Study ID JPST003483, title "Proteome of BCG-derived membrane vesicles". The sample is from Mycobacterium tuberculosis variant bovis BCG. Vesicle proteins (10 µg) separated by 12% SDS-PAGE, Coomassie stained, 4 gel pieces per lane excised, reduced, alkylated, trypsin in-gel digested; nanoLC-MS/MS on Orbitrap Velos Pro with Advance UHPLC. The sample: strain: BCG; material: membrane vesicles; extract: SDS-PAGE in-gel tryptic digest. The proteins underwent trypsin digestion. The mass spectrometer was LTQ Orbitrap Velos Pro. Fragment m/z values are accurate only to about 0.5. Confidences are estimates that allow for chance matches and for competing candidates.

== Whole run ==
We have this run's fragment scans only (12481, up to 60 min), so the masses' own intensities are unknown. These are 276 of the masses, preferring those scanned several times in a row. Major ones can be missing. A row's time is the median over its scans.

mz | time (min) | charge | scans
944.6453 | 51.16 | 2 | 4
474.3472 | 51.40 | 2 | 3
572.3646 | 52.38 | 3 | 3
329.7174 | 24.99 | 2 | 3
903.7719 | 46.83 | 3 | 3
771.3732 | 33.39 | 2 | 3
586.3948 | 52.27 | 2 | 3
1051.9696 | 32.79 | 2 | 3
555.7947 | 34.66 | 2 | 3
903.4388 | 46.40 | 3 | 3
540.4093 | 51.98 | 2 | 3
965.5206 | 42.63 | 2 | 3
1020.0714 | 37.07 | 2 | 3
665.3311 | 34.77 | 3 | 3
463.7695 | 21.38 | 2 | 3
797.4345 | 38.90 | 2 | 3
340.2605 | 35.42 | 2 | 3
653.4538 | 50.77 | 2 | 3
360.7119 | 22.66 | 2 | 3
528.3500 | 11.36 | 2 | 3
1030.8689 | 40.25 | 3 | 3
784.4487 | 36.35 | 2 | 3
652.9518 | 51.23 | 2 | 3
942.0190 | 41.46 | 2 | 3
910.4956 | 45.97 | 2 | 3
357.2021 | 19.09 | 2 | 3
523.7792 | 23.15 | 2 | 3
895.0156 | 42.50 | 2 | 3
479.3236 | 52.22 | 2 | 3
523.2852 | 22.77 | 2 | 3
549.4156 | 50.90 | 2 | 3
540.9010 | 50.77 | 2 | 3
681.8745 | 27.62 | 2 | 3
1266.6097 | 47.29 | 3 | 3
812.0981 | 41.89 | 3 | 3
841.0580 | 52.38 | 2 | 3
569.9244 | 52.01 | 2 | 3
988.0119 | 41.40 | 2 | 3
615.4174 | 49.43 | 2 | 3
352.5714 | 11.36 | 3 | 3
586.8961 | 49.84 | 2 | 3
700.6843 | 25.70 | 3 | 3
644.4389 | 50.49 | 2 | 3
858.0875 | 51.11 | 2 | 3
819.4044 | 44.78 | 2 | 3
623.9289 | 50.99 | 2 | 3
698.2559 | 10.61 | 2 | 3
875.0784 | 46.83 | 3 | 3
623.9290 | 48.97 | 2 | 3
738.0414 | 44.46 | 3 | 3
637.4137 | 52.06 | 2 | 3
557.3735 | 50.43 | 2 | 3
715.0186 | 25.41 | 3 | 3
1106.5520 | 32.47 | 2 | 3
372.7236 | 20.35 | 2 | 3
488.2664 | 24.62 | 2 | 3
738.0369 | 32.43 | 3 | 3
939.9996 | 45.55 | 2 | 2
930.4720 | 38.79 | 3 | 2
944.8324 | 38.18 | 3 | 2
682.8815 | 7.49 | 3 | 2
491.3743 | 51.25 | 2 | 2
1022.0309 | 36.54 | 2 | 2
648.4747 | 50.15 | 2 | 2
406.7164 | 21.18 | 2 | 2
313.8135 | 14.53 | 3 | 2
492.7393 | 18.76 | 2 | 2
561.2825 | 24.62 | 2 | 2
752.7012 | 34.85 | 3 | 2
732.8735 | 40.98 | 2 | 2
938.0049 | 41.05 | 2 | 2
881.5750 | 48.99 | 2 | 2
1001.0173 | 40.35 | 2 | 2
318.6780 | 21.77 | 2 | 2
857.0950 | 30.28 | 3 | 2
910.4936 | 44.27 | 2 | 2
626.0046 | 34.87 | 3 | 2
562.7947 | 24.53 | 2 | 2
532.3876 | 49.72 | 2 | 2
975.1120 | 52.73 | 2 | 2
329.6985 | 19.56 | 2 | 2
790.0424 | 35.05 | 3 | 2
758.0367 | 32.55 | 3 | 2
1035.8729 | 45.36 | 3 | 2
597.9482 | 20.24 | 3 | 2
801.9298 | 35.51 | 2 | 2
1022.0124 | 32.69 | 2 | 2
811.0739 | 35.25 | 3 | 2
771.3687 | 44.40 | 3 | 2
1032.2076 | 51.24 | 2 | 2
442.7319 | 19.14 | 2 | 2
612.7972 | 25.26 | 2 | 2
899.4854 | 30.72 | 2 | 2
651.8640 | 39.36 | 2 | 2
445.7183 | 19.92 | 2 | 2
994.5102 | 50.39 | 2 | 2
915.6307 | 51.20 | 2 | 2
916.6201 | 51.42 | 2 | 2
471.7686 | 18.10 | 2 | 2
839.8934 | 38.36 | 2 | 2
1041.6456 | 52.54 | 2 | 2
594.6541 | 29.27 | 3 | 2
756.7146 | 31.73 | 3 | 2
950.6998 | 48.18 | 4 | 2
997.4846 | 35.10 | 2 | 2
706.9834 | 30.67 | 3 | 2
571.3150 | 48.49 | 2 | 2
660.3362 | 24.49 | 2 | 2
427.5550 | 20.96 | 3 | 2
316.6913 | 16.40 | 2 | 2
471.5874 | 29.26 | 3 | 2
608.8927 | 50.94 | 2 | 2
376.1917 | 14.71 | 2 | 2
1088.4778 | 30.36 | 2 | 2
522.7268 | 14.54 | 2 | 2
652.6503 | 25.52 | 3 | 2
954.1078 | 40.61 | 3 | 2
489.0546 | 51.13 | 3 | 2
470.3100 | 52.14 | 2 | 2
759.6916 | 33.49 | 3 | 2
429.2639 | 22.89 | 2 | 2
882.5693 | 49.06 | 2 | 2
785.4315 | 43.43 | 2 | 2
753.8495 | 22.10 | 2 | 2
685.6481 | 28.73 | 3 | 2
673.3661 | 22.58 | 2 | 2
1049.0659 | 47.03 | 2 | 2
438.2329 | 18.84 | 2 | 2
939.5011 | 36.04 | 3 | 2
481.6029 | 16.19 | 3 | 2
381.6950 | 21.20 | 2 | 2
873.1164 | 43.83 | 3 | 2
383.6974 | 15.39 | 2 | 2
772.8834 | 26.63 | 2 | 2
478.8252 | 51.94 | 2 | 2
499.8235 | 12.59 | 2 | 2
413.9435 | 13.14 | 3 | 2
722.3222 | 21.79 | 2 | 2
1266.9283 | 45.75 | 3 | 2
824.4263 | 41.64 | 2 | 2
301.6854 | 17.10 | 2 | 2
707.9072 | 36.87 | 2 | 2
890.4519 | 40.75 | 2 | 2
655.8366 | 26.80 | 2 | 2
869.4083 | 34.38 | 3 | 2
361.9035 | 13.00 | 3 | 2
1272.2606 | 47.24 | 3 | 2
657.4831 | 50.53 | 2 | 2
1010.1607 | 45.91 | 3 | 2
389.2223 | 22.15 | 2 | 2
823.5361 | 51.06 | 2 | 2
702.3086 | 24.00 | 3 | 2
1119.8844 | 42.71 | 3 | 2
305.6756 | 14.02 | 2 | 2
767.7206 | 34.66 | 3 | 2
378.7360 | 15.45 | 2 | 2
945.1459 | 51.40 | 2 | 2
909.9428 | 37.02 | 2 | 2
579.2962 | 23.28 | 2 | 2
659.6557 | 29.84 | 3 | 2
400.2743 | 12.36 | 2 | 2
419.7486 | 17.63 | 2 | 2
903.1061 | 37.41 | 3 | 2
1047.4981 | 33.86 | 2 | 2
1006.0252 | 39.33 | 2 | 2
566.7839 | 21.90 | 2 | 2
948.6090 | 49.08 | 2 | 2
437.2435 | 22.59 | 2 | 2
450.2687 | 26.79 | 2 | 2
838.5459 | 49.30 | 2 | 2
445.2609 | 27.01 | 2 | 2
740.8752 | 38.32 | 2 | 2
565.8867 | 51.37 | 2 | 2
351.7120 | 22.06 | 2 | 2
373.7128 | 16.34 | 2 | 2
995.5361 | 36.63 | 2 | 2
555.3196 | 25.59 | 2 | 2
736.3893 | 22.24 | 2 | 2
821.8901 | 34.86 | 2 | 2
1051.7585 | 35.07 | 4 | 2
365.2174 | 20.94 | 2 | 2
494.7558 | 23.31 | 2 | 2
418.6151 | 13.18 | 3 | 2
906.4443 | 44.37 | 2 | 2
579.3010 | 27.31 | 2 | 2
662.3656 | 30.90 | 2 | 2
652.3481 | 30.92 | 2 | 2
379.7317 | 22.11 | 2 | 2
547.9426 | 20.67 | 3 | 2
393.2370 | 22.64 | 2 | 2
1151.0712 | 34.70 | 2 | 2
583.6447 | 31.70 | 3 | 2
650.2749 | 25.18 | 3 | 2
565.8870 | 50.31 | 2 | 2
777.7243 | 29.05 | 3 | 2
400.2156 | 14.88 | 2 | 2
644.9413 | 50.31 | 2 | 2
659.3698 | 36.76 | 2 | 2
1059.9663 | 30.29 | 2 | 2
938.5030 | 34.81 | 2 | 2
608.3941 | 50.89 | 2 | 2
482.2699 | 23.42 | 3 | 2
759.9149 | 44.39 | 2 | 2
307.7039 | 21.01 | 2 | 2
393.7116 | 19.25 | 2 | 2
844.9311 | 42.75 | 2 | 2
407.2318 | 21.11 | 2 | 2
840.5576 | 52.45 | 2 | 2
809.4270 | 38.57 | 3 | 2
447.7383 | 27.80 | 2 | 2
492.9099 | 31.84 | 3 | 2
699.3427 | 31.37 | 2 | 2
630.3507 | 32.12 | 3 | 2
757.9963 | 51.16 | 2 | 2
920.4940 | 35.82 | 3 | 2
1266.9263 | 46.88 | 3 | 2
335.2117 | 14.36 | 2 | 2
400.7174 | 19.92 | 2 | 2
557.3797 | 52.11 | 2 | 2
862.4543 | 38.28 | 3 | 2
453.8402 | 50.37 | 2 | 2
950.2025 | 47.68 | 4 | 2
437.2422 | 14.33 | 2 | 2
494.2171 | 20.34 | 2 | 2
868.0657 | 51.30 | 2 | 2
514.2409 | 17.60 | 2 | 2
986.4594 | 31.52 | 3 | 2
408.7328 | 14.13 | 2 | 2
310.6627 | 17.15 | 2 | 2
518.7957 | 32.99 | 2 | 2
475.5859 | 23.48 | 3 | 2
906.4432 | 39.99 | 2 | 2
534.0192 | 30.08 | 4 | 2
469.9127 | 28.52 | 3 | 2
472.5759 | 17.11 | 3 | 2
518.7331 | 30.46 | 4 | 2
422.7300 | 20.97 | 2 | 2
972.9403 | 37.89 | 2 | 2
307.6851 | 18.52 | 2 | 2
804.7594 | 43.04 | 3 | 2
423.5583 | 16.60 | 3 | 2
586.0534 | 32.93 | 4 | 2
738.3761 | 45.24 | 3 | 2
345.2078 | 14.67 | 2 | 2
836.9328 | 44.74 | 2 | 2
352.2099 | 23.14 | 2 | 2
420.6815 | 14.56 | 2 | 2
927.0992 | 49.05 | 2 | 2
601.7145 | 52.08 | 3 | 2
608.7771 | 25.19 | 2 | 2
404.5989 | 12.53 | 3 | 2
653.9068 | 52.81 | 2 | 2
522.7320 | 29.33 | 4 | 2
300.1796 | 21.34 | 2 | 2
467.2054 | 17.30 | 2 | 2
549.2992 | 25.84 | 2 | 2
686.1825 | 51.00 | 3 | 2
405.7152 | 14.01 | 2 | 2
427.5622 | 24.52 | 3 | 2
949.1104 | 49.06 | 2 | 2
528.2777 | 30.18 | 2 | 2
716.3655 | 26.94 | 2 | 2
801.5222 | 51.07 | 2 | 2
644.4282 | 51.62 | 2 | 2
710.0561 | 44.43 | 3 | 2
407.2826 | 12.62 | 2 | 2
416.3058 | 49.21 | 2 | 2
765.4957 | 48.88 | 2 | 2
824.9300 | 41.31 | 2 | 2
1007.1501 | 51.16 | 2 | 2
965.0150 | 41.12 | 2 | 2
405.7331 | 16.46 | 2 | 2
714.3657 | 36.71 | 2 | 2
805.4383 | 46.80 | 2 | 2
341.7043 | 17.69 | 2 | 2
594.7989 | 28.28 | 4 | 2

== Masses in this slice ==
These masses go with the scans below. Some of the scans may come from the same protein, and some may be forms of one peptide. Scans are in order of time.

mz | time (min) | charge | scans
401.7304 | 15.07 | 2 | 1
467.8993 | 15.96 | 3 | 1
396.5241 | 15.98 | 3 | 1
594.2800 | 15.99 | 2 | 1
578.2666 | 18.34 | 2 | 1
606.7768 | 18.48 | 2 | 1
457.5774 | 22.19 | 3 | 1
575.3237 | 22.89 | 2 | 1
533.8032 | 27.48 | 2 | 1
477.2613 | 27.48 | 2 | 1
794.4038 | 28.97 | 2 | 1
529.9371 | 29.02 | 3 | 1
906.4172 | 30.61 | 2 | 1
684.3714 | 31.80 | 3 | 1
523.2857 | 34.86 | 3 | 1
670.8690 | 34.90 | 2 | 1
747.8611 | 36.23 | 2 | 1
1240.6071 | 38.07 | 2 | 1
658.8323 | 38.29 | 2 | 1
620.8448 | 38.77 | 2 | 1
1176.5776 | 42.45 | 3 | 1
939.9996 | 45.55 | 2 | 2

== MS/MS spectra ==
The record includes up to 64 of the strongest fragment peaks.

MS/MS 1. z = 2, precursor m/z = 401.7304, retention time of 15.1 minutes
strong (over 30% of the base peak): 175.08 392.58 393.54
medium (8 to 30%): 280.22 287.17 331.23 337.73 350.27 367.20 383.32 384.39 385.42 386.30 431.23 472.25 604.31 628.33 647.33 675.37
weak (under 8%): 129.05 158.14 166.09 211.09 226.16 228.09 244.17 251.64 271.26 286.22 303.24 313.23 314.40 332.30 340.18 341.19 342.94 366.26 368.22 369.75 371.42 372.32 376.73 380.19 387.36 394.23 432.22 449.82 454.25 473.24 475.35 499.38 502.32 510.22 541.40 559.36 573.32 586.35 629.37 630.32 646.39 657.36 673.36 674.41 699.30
Assignment: [Acetyl]-SSLAARR
Confidence in the match: low
Lower-ranked matches: n/a
Interpreted peaks: 393.54 = parent-NH3++ | 392.58 = parent-H2O++ | 175.08 = y1 | 331.23 = y2 | 472.25 = b5 | 384.39 = y3-H2O | 628.33 = b6 | 383.32 = b4-H2O | 673.36 = y6 | 158.14 = y1-NH3 | 454.25 = b5-H2O | 674.41 = y6 13C | 586.35 = y5

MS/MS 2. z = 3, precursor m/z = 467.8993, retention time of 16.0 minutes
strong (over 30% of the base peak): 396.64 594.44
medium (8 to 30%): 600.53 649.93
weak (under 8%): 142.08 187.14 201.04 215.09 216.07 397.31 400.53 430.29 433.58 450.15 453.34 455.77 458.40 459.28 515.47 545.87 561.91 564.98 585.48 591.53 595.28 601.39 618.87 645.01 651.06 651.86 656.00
Assignment: ITPEEAHSHPQR
Confidence in the match: high
Lower-ranked matches: n/a
Interpreted peaks: 594.44 = y10++ | 396.64 = y10+++ | 215.09 = b2 | 187.14 = a2 | 645.01 = y11++ | 430.29 = y11+++

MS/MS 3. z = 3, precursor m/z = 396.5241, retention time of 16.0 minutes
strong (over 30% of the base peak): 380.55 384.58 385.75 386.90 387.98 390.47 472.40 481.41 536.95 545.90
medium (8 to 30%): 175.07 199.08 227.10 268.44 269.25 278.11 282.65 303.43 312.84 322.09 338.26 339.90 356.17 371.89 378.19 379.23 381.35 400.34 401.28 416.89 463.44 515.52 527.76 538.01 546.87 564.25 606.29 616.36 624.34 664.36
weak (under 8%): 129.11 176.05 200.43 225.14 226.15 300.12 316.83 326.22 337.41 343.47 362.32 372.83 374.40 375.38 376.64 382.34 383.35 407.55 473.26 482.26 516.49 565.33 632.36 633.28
Assignment: PEEAHSHPQR
Confidence in the match: very high
Lower-ranked matches: n/a
Interpreted peaks: 545.90 = y9++ | 481.41 = y8++ | 390.47 = parent-H2O+++ | 385.75 = b7-H2O++ | 312.84 = y5++ | 416.89 = y7++ | 199.08 = a2 | 227.10 = b2 | 400.34 = y3 | 175.07 = y1 | 564.25 = b5 | 269.25 = y4++ | 282.65 = b5++ | 356.17 = b3 | 624.34 = y5 | 326.22 = b6++ | 565.33 = b5 13C

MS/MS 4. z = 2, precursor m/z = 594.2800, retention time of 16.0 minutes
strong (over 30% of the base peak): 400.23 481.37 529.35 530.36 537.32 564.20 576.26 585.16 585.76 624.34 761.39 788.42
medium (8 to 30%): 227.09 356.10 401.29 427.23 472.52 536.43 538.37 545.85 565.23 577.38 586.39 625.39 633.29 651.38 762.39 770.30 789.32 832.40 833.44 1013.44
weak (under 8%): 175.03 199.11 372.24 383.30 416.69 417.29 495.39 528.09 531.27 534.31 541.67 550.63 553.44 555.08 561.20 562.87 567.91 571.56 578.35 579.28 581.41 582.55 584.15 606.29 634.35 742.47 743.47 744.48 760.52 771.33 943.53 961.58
Same neutral mass as scan 3, in a different charge state and at about the same time. Recurring here: that scan's b3, b5, y1, y3, y5, y7++, y8++ and y9++.
Assignment: PEEAHSHPQR
Confidence in the match: very high
Lower-ranked matches: n/a
Interpreted peaks: 585.16 = parent-H2O++ | 400.23 = y3 | 624.34 = y5 | 537.32 = y4 | 481.37 = y8++ | 564.20 = b5 | 788.42 = b7 | 761.39 = y6 | 545.85 = y9++ | 832.40 = y7 | 789.32 = b7 13C | 625.39 = y5 13C | 633.29 = b6-H2O | 762.39 = y6 13C | 565.23 = b5 13C | 427.23 = b4 | 538.37 = y4 13C | 770.30 = b7-H2O | 401.29 = y3 13C | 1013.44 = b9 | 651.38 = b6 | 356.10 = b3 | 227.09 = b2 | 833.44 = y7 13C | 383.30 = y3-NH3 | 961.58 = y8 | 416.69 = y7++ | 771.33 = b7-H2O 13C | 199.11 = a2 | 634.35 = b6-H2O 13C | 175.03 = y1 | 606.29 = y5-H2O | 943.53 = y8-H2O

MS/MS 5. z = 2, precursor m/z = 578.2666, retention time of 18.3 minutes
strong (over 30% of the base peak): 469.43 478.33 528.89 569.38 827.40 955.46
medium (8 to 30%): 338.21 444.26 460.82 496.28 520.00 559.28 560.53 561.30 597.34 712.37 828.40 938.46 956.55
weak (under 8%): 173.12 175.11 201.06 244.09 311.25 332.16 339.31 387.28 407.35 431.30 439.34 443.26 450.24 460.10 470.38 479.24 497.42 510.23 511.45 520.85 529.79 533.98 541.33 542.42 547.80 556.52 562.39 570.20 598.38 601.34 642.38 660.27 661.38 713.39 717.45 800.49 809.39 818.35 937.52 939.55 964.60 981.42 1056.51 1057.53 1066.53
Assignment: VTQDDTGTYR
Confidence in the match: very high
Lower-ranked matches: n/a
Interpreted peaks: 478.33 = y8++ | 569.38 = parent-H2O++ | 955.46 = y8 | 827.40 = y7 | 528.89 = y9++ | 469.43 = y8-H2O++ | 956.55 = y8 13C | 597.34 = y5 | 712.37 = y6 | 496.28 = y4 | 828.40 = y7 13C | 559.28 = b5 | 444.26 = b4 | 520.00 = y9-H2O++ | 938.46 = y8-NH3 | 338.21 = y2 | 201.06 = b2 | 660.27 = b6 | 311.25 = b3-H2O | 937.52 = y8-H2O | 598.38 = y5 13C | 1056.51 = y9 | 439.34 = y3 | 713.39 = y6 13C | 642.38 = b6-H2O | 173.12 = a2 | 497.42 = y4 13C | 981.42 = b9 | 175.11 = y1 | 717.45 = b7 | 541.33 = b5-H2O | 661.38 = b6 13C | 1057.53 = y9 13C | 939.55 = y8-NH3 13C | 818.35 = b8 | 809.39 = y7-H2O

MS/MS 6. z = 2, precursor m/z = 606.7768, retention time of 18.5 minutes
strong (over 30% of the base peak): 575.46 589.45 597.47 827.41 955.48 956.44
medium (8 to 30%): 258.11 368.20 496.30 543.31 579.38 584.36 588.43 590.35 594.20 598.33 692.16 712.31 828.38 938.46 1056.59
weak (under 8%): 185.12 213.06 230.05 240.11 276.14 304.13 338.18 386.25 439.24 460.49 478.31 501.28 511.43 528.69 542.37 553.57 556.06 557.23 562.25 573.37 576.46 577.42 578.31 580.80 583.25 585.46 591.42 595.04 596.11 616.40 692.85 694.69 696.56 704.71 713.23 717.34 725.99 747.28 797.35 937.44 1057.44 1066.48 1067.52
Compared with scan 5, the neutral mass is about 57.02 Da heavier. Recurring here: scan 5's y2, y3, y4, y5, y6, y7, y8 and y9. Moved by the same mass: scan 5's b2 to 258.11, b4 to 501.28, b5 to 616.40, b6 to 717.34.
Assignment: [Carbamidomethyl]-VTQDDTGTYR
Confidence in the match: moderate
Lower-ranked matches: n/a
Interpreted peaks: 955.48 = y8 | 597.47 = y5 | 827.41 = y7 | 956.44 = y8 13C | 258.11 = b2 | 712.31 = y6 | 1056.59 = y9 | 828.38 = y7 13C | 496.30 = y4 | 368.20 = b3-H2O | 938.46 = y8-NH3 | 579.38 = y5-H2O | 1057.44 = y9 13C | 501.28 = b4 | 338.18 = y2 | 937.44 = y8-H2O | 713.23 = y6 13C | 240.11 = b2-H2O | 230.05 = a2 | 717.34 = b6 | 439.24 = y3 | 386.25 = b3 | 616.40 = b5

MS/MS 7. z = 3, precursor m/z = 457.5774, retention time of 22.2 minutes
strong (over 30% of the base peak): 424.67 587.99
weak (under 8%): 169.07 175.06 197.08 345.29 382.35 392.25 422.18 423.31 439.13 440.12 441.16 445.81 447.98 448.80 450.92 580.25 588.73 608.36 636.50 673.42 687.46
Assignment: VPPQADTFSRPR
Confidence in the match: very high
Lower-ranked matches: n/a
Interpreted peaks: 587.99 = y10++ | 424.67 = y11+++ | 197.08 = b2 | 636.50 = y11++ | 169.07 = a2 | 382.35 = y6++ | 422.18 = b4

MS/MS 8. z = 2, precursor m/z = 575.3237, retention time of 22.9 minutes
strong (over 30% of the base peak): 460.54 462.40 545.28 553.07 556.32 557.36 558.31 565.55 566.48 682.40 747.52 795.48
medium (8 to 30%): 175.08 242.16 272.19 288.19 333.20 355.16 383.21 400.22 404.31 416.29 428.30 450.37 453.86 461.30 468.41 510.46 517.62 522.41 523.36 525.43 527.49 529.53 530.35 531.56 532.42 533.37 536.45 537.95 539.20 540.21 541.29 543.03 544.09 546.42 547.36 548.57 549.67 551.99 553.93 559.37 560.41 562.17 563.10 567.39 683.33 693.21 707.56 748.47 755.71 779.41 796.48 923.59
Assignment: unidentified

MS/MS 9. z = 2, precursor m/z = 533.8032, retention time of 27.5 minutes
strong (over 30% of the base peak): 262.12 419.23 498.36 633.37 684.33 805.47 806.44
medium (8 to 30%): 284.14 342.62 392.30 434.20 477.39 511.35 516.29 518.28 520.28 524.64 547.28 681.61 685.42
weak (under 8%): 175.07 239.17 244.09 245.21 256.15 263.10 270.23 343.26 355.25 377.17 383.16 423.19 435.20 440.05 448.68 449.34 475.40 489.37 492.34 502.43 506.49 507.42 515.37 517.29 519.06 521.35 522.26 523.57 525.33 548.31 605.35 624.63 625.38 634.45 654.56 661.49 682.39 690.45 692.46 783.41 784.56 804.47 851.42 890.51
Assignment: LGLVHIGDSR
Confidence in the match: very high
Lower-ranked matches: n/a
Interpreted peaks: 805.47 = b8 | 262.12 = y2 | 684.33 = y6 | 806.44 = b8 13C | 633.37 = b6 | 434.20 = y4 | 547.28 = y5 | 520.28 = b5 | 524.64 = parent-H2O++ | 685.42 = y6 13C | 284.14 = b3 | 477.39 = y9++ | 392.30 = y7++ | 342.62 = y6++ | 355.25 = a4 | 783.41 = y7 | 634.45 = b6 13C | 492.34 = a5 | 521.35 = b5 13C | 175.07 = y1 | 435.20 = y4 13C | 548.31 = y5 13C | 245.21 = y2-NH3 | 784.56 = y7 13C | 377.17 = y3 | 690.45 = b7 | 244.09 = y2-H2O | 256.15 = a3

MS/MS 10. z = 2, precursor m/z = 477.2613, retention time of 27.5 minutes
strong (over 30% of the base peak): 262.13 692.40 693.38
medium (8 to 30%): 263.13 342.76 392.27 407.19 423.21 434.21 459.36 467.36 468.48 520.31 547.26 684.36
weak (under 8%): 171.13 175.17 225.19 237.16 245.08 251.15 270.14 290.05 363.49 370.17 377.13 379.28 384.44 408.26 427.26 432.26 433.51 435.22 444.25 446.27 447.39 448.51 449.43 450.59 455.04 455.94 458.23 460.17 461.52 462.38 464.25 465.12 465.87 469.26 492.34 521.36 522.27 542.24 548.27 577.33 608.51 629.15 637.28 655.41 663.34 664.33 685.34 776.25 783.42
Compared with scan 9, the neutral mass is about 113.08 Da lighter. Shared peaks include that scan's y2, y3, y4, y5, y6, y6++, y7 and y7++. Shifted by that mass: scan 9's b3 to 171.13 (b2 here), b5 to 407.19 (b4 here), b6 to 520.31 (b5 here), b7 to 577.33 (b6 here), b8 to 692.40 (b7 here).
Assignment: GLVHIGDSR
Confidence in the match: very high
Lower-ranked matches: n/a
Interpreted peaks: 262.13 = y2 | 692.40 = b7 | 693.38 = b7 13C | 434.21 = y4 | 342.76 = y6++ | 520.31 = b5 | 547.26 = y5 | 468.48 = parent-H2O++ | 684.36 = y6 | 392.27 = y7++ | 407.19 = b4 | 685.34 = y6 13C | 492.34 = a5 | 521.36 = b5 13C | 435.22 = y4 13C | 548.27 = y5 13C | 175.17 = y1 | 245.08 = y2-NH3 | 783.42 = y7 | 377.13 = y3 | 171.13 = b2 | 577.33 = b6 | 408.26 = b4 13C | 270.14 = b3

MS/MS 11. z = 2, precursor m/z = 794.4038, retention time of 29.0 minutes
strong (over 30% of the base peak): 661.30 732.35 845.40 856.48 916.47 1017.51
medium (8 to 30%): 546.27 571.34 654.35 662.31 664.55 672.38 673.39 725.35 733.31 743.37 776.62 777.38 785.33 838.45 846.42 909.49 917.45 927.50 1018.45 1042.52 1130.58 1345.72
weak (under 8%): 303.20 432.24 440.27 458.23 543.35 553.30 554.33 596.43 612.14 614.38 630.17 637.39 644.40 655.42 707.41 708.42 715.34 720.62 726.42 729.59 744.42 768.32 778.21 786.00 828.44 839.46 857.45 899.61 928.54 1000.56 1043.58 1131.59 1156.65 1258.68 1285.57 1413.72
Assignment: LESQLTALADNEQR
Confidence in the match: very high
Lower-ranked matches: n/a
Interpreted peaks: 732.35 = y6 | 1017.51 = y9 | 845.40 = y7 | 916.47 = y8 | 661.30 = y5 | 856.48 = b8 | 743.37 = b7 | 927.50 = b9 | 1018.45 = y9 13C | 546.27 = y4 | 725.35 = b7-H2O | 1130.58 = y10 | 673.39 = y12++ | 838.45 = b8-H2O | 846.42 = y7 13C | 733.31 = y6 13C | 571.34 = b5 | 785.33 = parent-H2O++ | 664.55 = y12-H2O++ | 917.45 = y8 13C | 909.49 = b9-H2O | 672.38 = b6 | 654.35 = b6-H2O | 662.31 = y5 13C | 1042.52 = b10 | 1345.72 = y12 | 857.45 = b8 13C | 432.24 = y3 | 458.23 = b4 | 1131.59 = y10 13C | 553.30 = b5-H2O | 543.35 = a5 | 440.27 = b4-H2O | 303.20 = y2 | 928.54 = b9 13C | 1258.68 = y11 | 644.40 = a6 | 1413.72 = b13 | 1000.56 = y9-NH3 | 1043.58 = b10 13C | 1156.65 = b11 | 1285.57 = b12 | 744.42 = b7 13C

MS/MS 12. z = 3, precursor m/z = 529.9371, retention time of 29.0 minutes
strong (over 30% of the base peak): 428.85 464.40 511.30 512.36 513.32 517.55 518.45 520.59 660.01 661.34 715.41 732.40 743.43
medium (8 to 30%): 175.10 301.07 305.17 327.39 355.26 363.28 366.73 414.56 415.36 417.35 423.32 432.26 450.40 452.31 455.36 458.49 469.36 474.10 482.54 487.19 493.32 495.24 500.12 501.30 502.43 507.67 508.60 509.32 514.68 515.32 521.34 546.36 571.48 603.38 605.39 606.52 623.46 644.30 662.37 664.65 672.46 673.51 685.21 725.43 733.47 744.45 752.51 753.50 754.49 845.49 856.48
Same neutral mass as scan 11, at another charge and at about the same time. The peaks in common include that scan's b6, b7, b8, y3, y4, y5, y6 and y7.
Assignment: LESQLTALADNEQR
Confidence in the match: very high
Lower-ranked matches: n/a
Interpreted peaks: 743.43 = b7 | 661.34 = y5 | 464.40 = b9++ | 428.85 = b8++ | 732.40 = y6 | 672.46 = b6 | 423.32 = y7++ | 175.10 = y1 | 644.30 = y5-NH3 | 366.73 = y6++ | 856.48 = b8 | 546.36 = y4 | 725.43 = b7-H2O | 744.45 = b7 13C | 733.47 = y6 13C | 845.49 = y7 | 432.26 = y3 | 662.37 = y5 13C | 509.32 = y9++

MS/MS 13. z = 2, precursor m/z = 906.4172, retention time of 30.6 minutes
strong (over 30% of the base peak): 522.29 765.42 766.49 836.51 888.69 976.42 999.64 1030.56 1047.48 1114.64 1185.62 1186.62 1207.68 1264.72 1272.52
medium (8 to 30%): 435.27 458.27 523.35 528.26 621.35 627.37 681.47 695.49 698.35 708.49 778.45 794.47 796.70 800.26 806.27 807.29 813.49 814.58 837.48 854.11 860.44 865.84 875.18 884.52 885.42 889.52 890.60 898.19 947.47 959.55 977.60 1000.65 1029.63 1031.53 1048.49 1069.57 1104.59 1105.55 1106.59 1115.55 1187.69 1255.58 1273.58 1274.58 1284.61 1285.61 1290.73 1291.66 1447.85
Assignment: SNYYVADYAGSVSIM[Oxidation]R
Confidence in the match: very high
Lower-ranked matches: n/a
Interpreted peaks: 765.42 = y7 | 1185.62 = y11 | 522.29 = y4 | 836.51 = y8 | 1186.62 = y11 13C | 1114.64 = y10 | 1047.48 = b9 | 766.49 = y7 13C | 1272.52 = b12-H2O | 999.64 = y9 | 976.42 = b8 | 708.49 = y6 | 1284.61 = y12 | 1290.73 = b12 | 621.35 = y5 | 1048.49 = b9 13C | 837.48 = y8 13C | 1104.59 = b10 | 1115.55 = y10 13C | 523.35 = y4 13C | 1000.65 = y9 13C | 698.35 = b6 | 1285.61 = y12 13C | 627.37 = b5 | 977.60 = b8 13C | 1447.85 = y13 | 813.49 = b7 | 528.26 = b4 | 435.27 = y3 | 1291.66 = b12 13C | 1105.55 = b10 13C

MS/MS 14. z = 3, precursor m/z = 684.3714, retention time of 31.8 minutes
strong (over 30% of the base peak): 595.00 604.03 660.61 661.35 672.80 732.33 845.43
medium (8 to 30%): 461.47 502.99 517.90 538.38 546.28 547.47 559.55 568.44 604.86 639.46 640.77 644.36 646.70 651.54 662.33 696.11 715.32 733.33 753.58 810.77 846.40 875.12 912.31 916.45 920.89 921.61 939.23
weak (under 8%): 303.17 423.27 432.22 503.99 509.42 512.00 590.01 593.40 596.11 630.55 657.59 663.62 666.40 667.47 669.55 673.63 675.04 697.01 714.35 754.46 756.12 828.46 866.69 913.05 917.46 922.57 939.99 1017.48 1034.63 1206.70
Against scan 11, this peptide measures about 463.30 Da heavier. Shared peaks include that scan's y2, y3, y4, y5, y6, y7, y8 and y9. Moved by the same mass: scan 11's b4 to 921.61 (b8 here), b5 to 1034.63 (b9 here), b7 to 1206.70 (b11 here).
Assignment: IPPRLESQLTALADNEQR
Confidence in the match: very high
Lower-ranked matches: n/a
Interpreted peaks: 660.61 = b12++ | 604.03 = b11++ | 732.33 = y6 | 661.35 = y5 | 595.00 = b11-H2O++ | 845.43 = y7 | 733.33 = y6 13C | 916.45 = y8 | 568.44 = b10++ | 921.61 = b8 | 662.33 = y5 13C | 939.23 = b17++ | 696.11 = b13++ | 753.58 = b14++ | 559.55 = b10-H2O++ | 846.40 = y7 13C | 646.70 = y17+++ | 875.12 = b16++ | 715.32 = y6-NH3 | 546.28 = y4 | 644.36 = y5-NH3 | 517.90 = b9++ | 651.54 = b12-H2O++ | 810.77 = b15++ | 461.47 = b8++ | 920.89 = y16++ | 1017.48 = y9 | 917.46 = y8 13C | 828.46 = y7-NH3 | 432.22 = y3 | 1034.63 = b9 | 922.57 = b8 13C | 1206.70 = b11 | 303.17 = y2 | 714.35 = y6-H2O | 423.27 = y7++

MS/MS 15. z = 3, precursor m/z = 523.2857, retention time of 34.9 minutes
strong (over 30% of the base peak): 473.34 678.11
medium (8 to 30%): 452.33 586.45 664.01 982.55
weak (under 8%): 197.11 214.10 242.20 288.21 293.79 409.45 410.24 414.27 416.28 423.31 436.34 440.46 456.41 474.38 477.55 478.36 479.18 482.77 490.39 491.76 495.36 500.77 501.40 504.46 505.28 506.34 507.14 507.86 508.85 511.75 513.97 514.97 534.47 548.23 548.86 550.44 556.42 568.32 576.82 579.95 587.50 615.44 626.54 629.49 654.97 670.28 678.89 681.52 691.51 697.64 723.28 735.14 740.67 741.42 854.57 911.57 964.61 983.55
Assignment: AGLPAGTLDDAIGQLR
Confidence in the match: very high
Lower-ranked matches: n/a
Interpreted peaks: 473.34 = y4 | 664.01 = y13++ | 982.55 = b11 | 586.45 = y5 | 410.24 = b5 | 214.10 = a3 | 474.38 = y4 13C | 500.77 = y9++ | 293.79 = y5++ | 416.28 = y3 | 568.32 = b7 | 242.20 = b3 | 288.21 = y2 | 576.82 = b13++ | 911.57 = b10 | 681.52 = b8 | 697.64 = b15++ | 579.95 = y11++ | 587.50 = y5 13C

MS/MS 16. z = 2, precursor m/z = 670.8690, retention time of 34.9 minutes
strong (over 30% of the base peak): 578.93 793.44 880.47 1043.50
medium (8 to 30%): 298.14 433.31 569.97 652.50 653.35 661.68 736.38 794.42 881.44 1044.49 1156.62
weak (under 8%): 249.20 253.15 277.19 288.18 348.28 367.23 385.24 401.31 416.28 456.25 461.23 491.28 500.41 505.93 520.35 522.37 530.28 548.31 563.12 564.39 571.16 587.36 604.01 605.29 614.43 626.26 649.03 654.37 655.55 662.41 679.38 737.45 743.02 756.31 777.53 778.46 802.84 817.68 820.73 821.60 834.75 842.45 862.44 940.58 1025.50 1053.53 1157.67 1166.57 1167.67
Assignment: LALYSGGDYLLR
Confidence in the match: very high
Lower-ranked matches: n/a
Interpreted peaks: 880.47 = y8 | 793.44 = y7 | 1043.50 = y9 | 578.93 = y10++ | 881.44 = y8 13C | 661.68 = parent-H2O++ | 569.97 = y10-H2O++ | 736.38 = y6 | 1044.49 = y9 13C | 433.31 = a4 | 794.42 = y7 13C | 298.14 = b3 | 1156.62 = y10 | 461.23 = b4 | 548.31 = b5 | 564.39 = y4 | 605.29 = b6 | 530.28 = b5-H2O | 1157.67 = y10 13C | 1166.57 = b11 | 1053.53 = b10 | 679.38 = y5 | 737.45 = y6 13C | 520.35 = a5 | 401.31 = y3 | 288.18 = y2 | 587.36 = b6-H2O | 940.58 = b9 | 862.44 = y8-H2O

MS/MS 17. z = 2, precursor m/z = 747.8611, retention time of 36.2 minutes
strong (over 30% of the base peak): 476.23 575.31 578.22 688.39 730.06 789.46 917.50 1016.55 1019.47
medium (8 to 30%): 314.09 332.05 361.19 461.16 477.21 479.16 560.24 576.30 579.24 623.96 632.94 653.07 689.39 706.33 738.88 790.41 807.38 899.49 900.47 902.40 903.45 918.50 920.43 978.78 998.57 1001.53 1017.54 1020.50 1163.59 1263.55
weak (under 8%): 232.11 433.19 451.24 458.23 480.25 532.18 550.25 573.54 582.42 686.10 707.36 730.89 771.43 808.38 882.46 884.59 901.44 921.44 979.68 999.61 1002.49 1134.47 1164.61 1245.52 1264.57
Assignment: DDTFVQTLVDEGR
Confidence in the match: very high
Lower-ranked matches: n/a
Interpreted peaks: 917.50 = y8 | 789.46 = y7 | 476.23 = y4 | 575.31 = y5 | 578.22 = b5 | 1016.55 = y9 | 688.39 = y6 | 1019.47 = b9 | 918.50 = y8 13C | 920.43 = b8 | 461.16 = b4-H2O | 899.49 = y8-H2O | 479.16 = b4 | 790.41 = y7 13C | 902.40 = b8-H2O | 1017.54 = y9 13C | 706.33 = b6 | 1001.53 = b9-H2O | 623.96 = y11-H2O++ | 361.19 = y3 | 1020.50 = b9 13C | 560.24 = b5-H2O | 807.38 = b7 | 632.94 = y11++ | 689.39 = y6 13C | 576.30 = y5 13C | 314.09 = b3-H2O | 1163.59 = y10 | 579.24 = b5 13C | 477.21 = y4 13C | 332.05 = b3 | 1263.55 = b11 | 738.88 = parent-H2O++ | 998.57 = y9-H2O | 921.44 = b8 13C | 232.11 = y2 | 550.25 = a5 | 1134.47 = b10 | 707.36 = b6 13C | 1164.61 = y10 13C | 771.43 = y7-H2O | 458.23 = y4-H2O | 1264.57 = b11 13C | 808.38 = b7 13C | 480.25 = b4 13C | 582.42 = y10++ | 1245.52 = b11-H2O | 451.24 = a4

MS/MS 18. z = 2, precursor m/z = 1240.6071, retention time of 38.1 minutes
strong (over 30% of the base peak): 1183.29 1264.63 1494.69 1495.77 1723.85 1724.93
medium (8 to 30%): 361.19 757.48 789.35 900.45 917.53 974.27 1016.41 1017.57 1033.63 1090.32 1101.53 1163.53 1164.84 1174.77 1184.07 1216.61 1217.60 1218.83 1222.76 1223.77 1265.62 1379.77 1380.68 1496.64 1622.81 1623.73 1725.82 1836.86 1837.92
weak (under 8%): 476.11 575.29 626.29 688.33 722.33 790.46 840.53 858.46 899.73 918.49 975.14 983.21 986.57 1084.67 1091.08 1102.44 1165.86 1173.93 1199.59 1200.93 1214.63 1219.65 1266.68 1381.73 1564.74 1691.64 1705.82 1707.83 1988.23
Against scan 17, the neutral mass is about 985.49 Da heavier. Shared peaks include scan 17's y3, y4, y5, y6, y7, y8, y9 and y10.
Assignment: DGELTQITKDDTFVQTLVDEGR
Confidence in the match: very high
Lower-ranked matches: n/a
Interpreted peaks: 1183.29 = y21++ | 1723.85 = y15 | 1724.93 = y15 13C | 1494.69 = y13 | 1264.63 = y11 | 1495.77 = y13 13C | 1379.77 = y12 | 1216.61 = b11 | 1265.62 = y11 13C | 1101.53 = b10 | 1623.73 = y14 13C | 917.53 = y8 | 1090.32 = y19++ | 1016.41 = y9 | 1622.81 = y14 | 1380.68 = y12 13C | 789.35 = y7 | 1217.60 = b11 13C | 1163.53 = y10 | 1017.57 = y9 13C | 1836.86 = y16 | 1033.63 = y18++ | 361.19 = y3 | 900.45 = y8-NH3 | 757.48 = b7 | 1102.44 = b10 13C | 983.21 = y17++ | 476.11 = y4 | 790.46 = y7 13C | 918.49 = y8 13C | 688.33 = y6 | 1084.67 = b10-NH3 | 575.29 = y5 | 858.46 = b8 | 986.57 = b9 | 1705.82 = y15-H2O | 1199.59 = b11-NH3 | 626.29 = b6-H2O | 840.53 = b8-H2O

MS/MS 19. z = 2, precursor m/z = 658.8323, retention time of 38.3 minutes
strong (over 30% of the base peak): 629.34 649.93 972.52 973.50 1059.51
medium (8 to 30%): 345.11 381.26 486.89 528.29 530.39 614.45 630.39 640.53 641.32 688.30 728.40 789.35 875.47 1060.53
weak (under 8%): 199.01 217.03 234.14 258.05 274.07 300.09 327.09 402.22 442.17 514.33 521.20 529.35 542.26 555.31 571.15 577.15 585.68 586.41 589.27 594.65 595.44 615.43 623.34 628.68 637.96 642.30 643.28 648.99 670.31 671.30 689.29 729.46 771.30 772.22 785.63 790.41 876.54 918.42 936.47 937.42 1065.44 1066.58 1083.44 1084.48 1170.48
Assignment: AGESPFVTFFSK
Confidence in the match: very high
Lower-ranked matches: n/a
Interpreted peaks: 972.52 = y8 | 649.93 = parent-H2O++ | 973.50 = y8 13C | 629.34 = y5 | 1059.51 = y9 | 530.39 = y9++ | 345.11 = b4 | 486.89 = y8++ | 528.29 = y4 | 688.30 = b7 | 1060.53 = y9 13C | 630.39 = y5 13C | 728.40 = y6 | 875.47 = y7 | 614.45 = y11-H2O++ | 381.26 = y3 | 789.35 = b8 | 670.31 = b7-H2O | 529.35 = y4 13C | 217.03 = y2-NH3 | 1083.44 = b10 | 327.09 = b4-H2O | 936.47 = b9 | 729.46 = y6 13C | 589.27 = b6 | 918.42 = b9-H2O | 623.34 = y11++ | 689.29 = b7 13C | 258.05 = b3 | 771.30 = b8-H2O | 234.14 = y2 | 790.41 = b8 13C | 1170.48 = b11 | 442.17 = b5 | 1065.44 = b10-H2O | 876.54 = y7 13C | 1084.48 = b10 13C | 671.30 = b7-H2O 13C | 772.22 = b8-H2O 13C | 937.42 = b9 13C | 1066.58 = b10-H2O 13C

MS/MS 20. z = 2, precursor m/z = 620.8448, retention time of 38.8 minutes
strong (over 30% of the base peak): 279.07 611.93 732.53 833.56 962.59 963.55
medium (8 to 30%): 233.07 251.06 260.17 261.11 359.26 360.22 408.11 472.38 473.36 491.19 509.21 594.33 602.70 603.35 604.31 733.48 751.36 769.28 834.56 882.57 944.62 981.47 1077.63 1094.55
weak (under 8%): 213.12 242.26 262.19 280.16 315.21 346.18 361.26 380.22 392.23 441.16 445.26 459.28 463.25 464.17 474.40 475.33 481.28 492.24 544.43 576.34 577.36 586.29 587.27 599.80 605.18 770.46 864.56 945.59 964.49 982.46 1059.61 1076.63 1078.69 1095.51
Assignment: YDETLFLVLK
Confidence in the match: very high
Lower-ranked matches: n/a
Interpreted peaks: 962.59 = y8 | 611.93 = parent-H2O++ | 833.56 = y7 | 732.53 = y6 | 279.07 = b2 | 963.55 = y8 13C | 359.26 = y3 | 472.38 = y4 | 604.31 = b5-H2O | 834.56 = y7 13C | 509.21 = b4 | 260.17 = y2 | 1077.63 = y9 | 408.11 = b3 | 981.47 = b8 | 733.48 = y6 13C | 251.06 = a2 | 944.62 = y8-H2O | 882.57 = b7 | 1094.55 = b9 | 594.33 = a5 | 751.36 = b6-H2O | 491.19 = b4-H2O | 769.28 = b6 | 1076.63 = b9-H2O | 1078.69 = y9 13C | 864.56 = b7-H2O | 1095.51 = b9 13C | 982.46 = b8 13C | 605.18 = b5-H2O 13C | 242.26 = y2-H2O | 1059.61 = y9-H2O | 770.46 = b6 13C | 380.22 = a3 | 492.24 = b4-H2O 13C | 481.28 = a4

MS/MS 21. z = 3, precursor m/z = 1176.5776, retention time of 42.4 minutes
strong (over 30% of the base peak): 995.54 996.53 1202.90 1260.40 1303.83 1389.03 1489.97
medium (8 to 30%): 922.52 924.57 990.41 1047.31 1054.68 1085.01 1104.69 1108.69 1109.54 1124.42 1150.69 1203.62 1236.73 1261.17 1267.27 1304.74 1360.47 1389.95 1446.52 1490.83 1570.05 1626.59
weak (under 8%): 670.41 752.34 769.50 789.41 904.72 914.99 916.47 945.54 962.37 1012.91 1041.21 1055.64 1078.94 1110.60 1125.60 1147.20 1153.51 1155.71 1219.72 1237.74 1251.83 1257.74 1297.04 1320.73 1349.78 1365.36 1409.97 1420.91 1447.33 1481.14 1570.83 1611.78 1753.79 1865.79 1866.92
Assignment: YLLC[Carbamidomethyl]SDGLSDPVSDETILEALQIPEVAESAHR
Confidence in the match: very high
Lower-ranked matches: n/a
Interpreted peaks: 995.54 = y9 | 1303.83 = y24++ | 1202.90 = y22++ | 1489.97 = y28++ | 996.53 = y9 13C | 1389.03 = y26++ | 1260.40 = y23++ | 1570.05 = y29++ | 1085.01 = y30+++ | 1108.69 = y10 | 1124.42 = b10 | 924.57 = b17-H2O++ | 1236.73 = y11 | 1446.52 = y27++ | 1203.62 = b11-H2O | 1267.27 = b23++ | 1360.47 = y25++ | 990.41 = b18++ | 1109.54 = y10 13C | 1047.31 = y29+++ | 1104.69 = y20++ | 922.52 = b8 | 1626.59 = y30++ | 1054.68 = b19++ | 1349.78 = y12 | 1125.60 = b10 13C | 1237.74 = y11 13C | 1320.73 = b12 | 769.50 = y7 | 752.34 = b6 | 1865.79 = b17 | 1866.92 = b17 13C | 670.41 = y6 | 1219.72 = y11-NH3

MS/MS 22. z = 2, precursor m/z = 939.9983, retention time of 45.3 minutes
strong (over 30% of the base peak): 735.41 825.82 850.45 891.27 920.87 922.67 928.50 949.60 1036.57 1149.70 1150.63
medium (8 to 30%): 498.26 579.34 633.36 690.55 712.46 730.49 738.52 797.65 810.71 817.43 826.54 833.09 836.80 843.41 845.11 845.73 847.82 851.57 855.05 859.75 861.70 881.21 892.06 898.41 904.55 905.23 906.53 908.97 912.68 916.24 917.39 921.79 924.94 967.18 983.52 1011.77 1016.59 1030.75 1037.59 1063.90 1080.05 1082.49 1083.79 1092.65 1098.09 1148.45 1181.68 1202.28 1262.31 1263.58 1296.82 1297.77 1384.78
Assignment: IDGPLSFLSVDGVFGSLR
Confidence in the match: very high
Lower-ranked matches: n/a
Interpreted peaks: 850.45 = y8 | 1036.57 = y10 | 825.82 = y16++ | 1149.70 = y11 | 735.41 = y7 | 949.60 = y9 | 1150.63 = y11 13C | 579.34 = y5 | 1037.59 = y10 13C | 851.57 = y8 13C | 1296.82 = y12 | 843.41 = b8 | 730.49 = b7 | 797.65 = y15++ | 712.46 = b7-H2O

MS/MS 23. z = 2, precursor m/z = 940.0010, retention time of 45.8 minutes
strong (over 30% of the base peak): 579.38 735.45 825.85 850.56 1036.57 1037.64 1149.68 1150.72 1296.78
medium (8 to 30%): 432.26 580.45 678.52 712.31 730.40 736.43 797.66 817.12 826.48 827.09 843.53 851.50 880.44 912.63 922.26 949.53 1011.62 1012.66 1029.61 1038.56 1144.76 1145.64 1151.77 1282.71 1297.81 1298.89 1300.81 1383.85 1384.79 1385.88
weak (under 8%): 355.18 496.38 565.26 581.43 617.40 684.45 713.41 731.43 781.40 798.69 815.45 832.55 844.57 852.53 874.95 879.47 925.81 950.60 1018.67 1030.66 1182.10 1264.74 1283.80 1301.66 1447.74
The same precursor as scan 22 and at about the same time. Shared peaks include scan 22's y7, y8, y9, y10, y11, y12, y15++ and y16++.
Assignment: IDGPLSFLSVDGVFGSLR
Confidence in the match: very high
Lower-ranked matches: n/a
Interpreted peaks: 1036.57 = y10 | 850.56 = y8 | 1149.68 = y11 | 735.45 = y7 | 1037.64 = y10 13C | 579.38 = y5 | 825.85 = y16++ | 1150.72 = y11 13C | 1296.78 = y12 | 851.50 = y8 13C | 1383.85 = y13 | 1297.81 = y12 13C | 580.45 = y5 13C | 1011.62 = b10-H2O | 730.40 = b7 | 843.53 = b8 | 797.66 = y15++ | 1384.79 = y13 13C | 432.26 = y4 | 736.43 = y7 13C | 1144.76 = b11 | 949.53 = y9 | 712.31 = b7-H2O | 1300.81 = b13 | 1029.61 = b10 | 912.63 = b9-H2O | 1282.71 = b13-H2O | 817.12 = y16-H2O++ | 678.52 = y6 | 1012.66 = b10-H2O 13C | 1145.64 = b11 13C | 844.57 = b8 13C | 731.43 = b7 13C | 950.60 = y9 13C | 1030.66 = b10 13C | 496.38 = b5 | 1447.74 = b14 | 355.18 = a4 | 1301.66 = b13 13C | 1283.80 = b13-H2O 13C | 832.55 = y8-H2O | 1018.67 = y10-H2O | 565.26 = b6-H2O | 815.45 = a8

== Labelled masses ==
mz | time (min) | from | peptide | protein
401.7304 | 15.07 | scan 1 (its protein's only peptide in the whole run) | [Acetyl]-SSLAARR (uncertain) | Short chain dehydrogenase (A0A655JQ90), if the peptide is right (rests on one peptide)
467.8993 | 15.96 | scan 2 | ITPEEAHSHPQR | pstP
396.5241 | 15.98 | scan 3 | PEEAHSHPQR | pstP
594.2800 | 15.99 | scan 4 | PEEAHSHPQR | pstP
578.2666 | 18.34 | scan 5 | VTQDDTGTYR | Transmembrane protein (A0AB33SUK1)
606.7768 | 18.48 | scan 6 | [Carbamidomethyl]-VTQDDTGTYR (uncertain) | Transmembrane protein (A0AB33SUK1), if the peptide is right
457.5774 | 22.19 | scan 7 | VPPQADTFSRPR | pstP
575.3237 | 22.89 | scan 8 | unknown | -
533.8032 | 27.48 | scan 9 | LGLVHIGDSR | pstP
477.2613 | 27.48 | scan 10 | GLVHIGDSR | pstP
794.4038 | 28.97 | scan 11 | LESQLTALADNEQR | Transmembrane protein (A0AB33SUK1)
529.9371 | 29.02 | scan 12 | LESQLTALADNEQR | Transmembrane protein (A0AB33SUK1)
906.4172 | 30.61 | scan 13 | SNYYVADYAGSVSIM[Oxidation]R | pstP
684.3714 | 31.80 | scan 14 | IPPRLESQLTALADNEQR | Transmembrane protein (A0AB33SUK1)
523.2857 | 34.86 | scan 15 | AGLPAGTLDDAIGQLR | pstP
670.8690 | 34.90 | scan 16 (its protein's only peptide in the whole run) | LALYSGGDYLLR | Alanine and proline rich membrane protein (A0AB73YN21) (rests on one peptide)
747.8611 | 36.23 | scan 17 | DDTFVQTLVDEGR | pstP
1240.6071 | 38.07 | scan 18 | DGELTQITKDDTFVQTLVDEGR | pstP
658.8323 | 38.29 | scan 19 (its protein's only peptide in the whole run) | AGESPFVTFFSK | ansP1 (rests on one peptide)
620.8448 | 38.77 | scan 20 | YDETLFLVLK | corA
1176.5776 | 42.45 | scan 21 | YLLC[Carbamidomethyl]SDGLSDPVSDETILEALQIPEVAESAHR | pstP
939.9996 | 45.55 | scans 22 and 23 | IDGPLSFLSVDGVFGSLR | Transmembrane protein (A0AB33SUK1)

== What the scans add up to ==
- Scans 2, 3, 4, 7, 9, 10, 13, 15, 17, 18 and 21: 10 peptides of Serine/threonine protein phosphatase PstP (pstP, P9WHW5). These scans cover residues 111-120, 126-159, 186-217, 284-295, 325-340 and 398-413 of its 514 residues.
- Scans 5, 11, 12, 14, 22 and 23: 4 peptides of Transmembrane protein (ychM_2, A0AB33SUK1). These scans cover residues 389-416 and 459-476 of its 486 residues. Scan 6 may belong here too.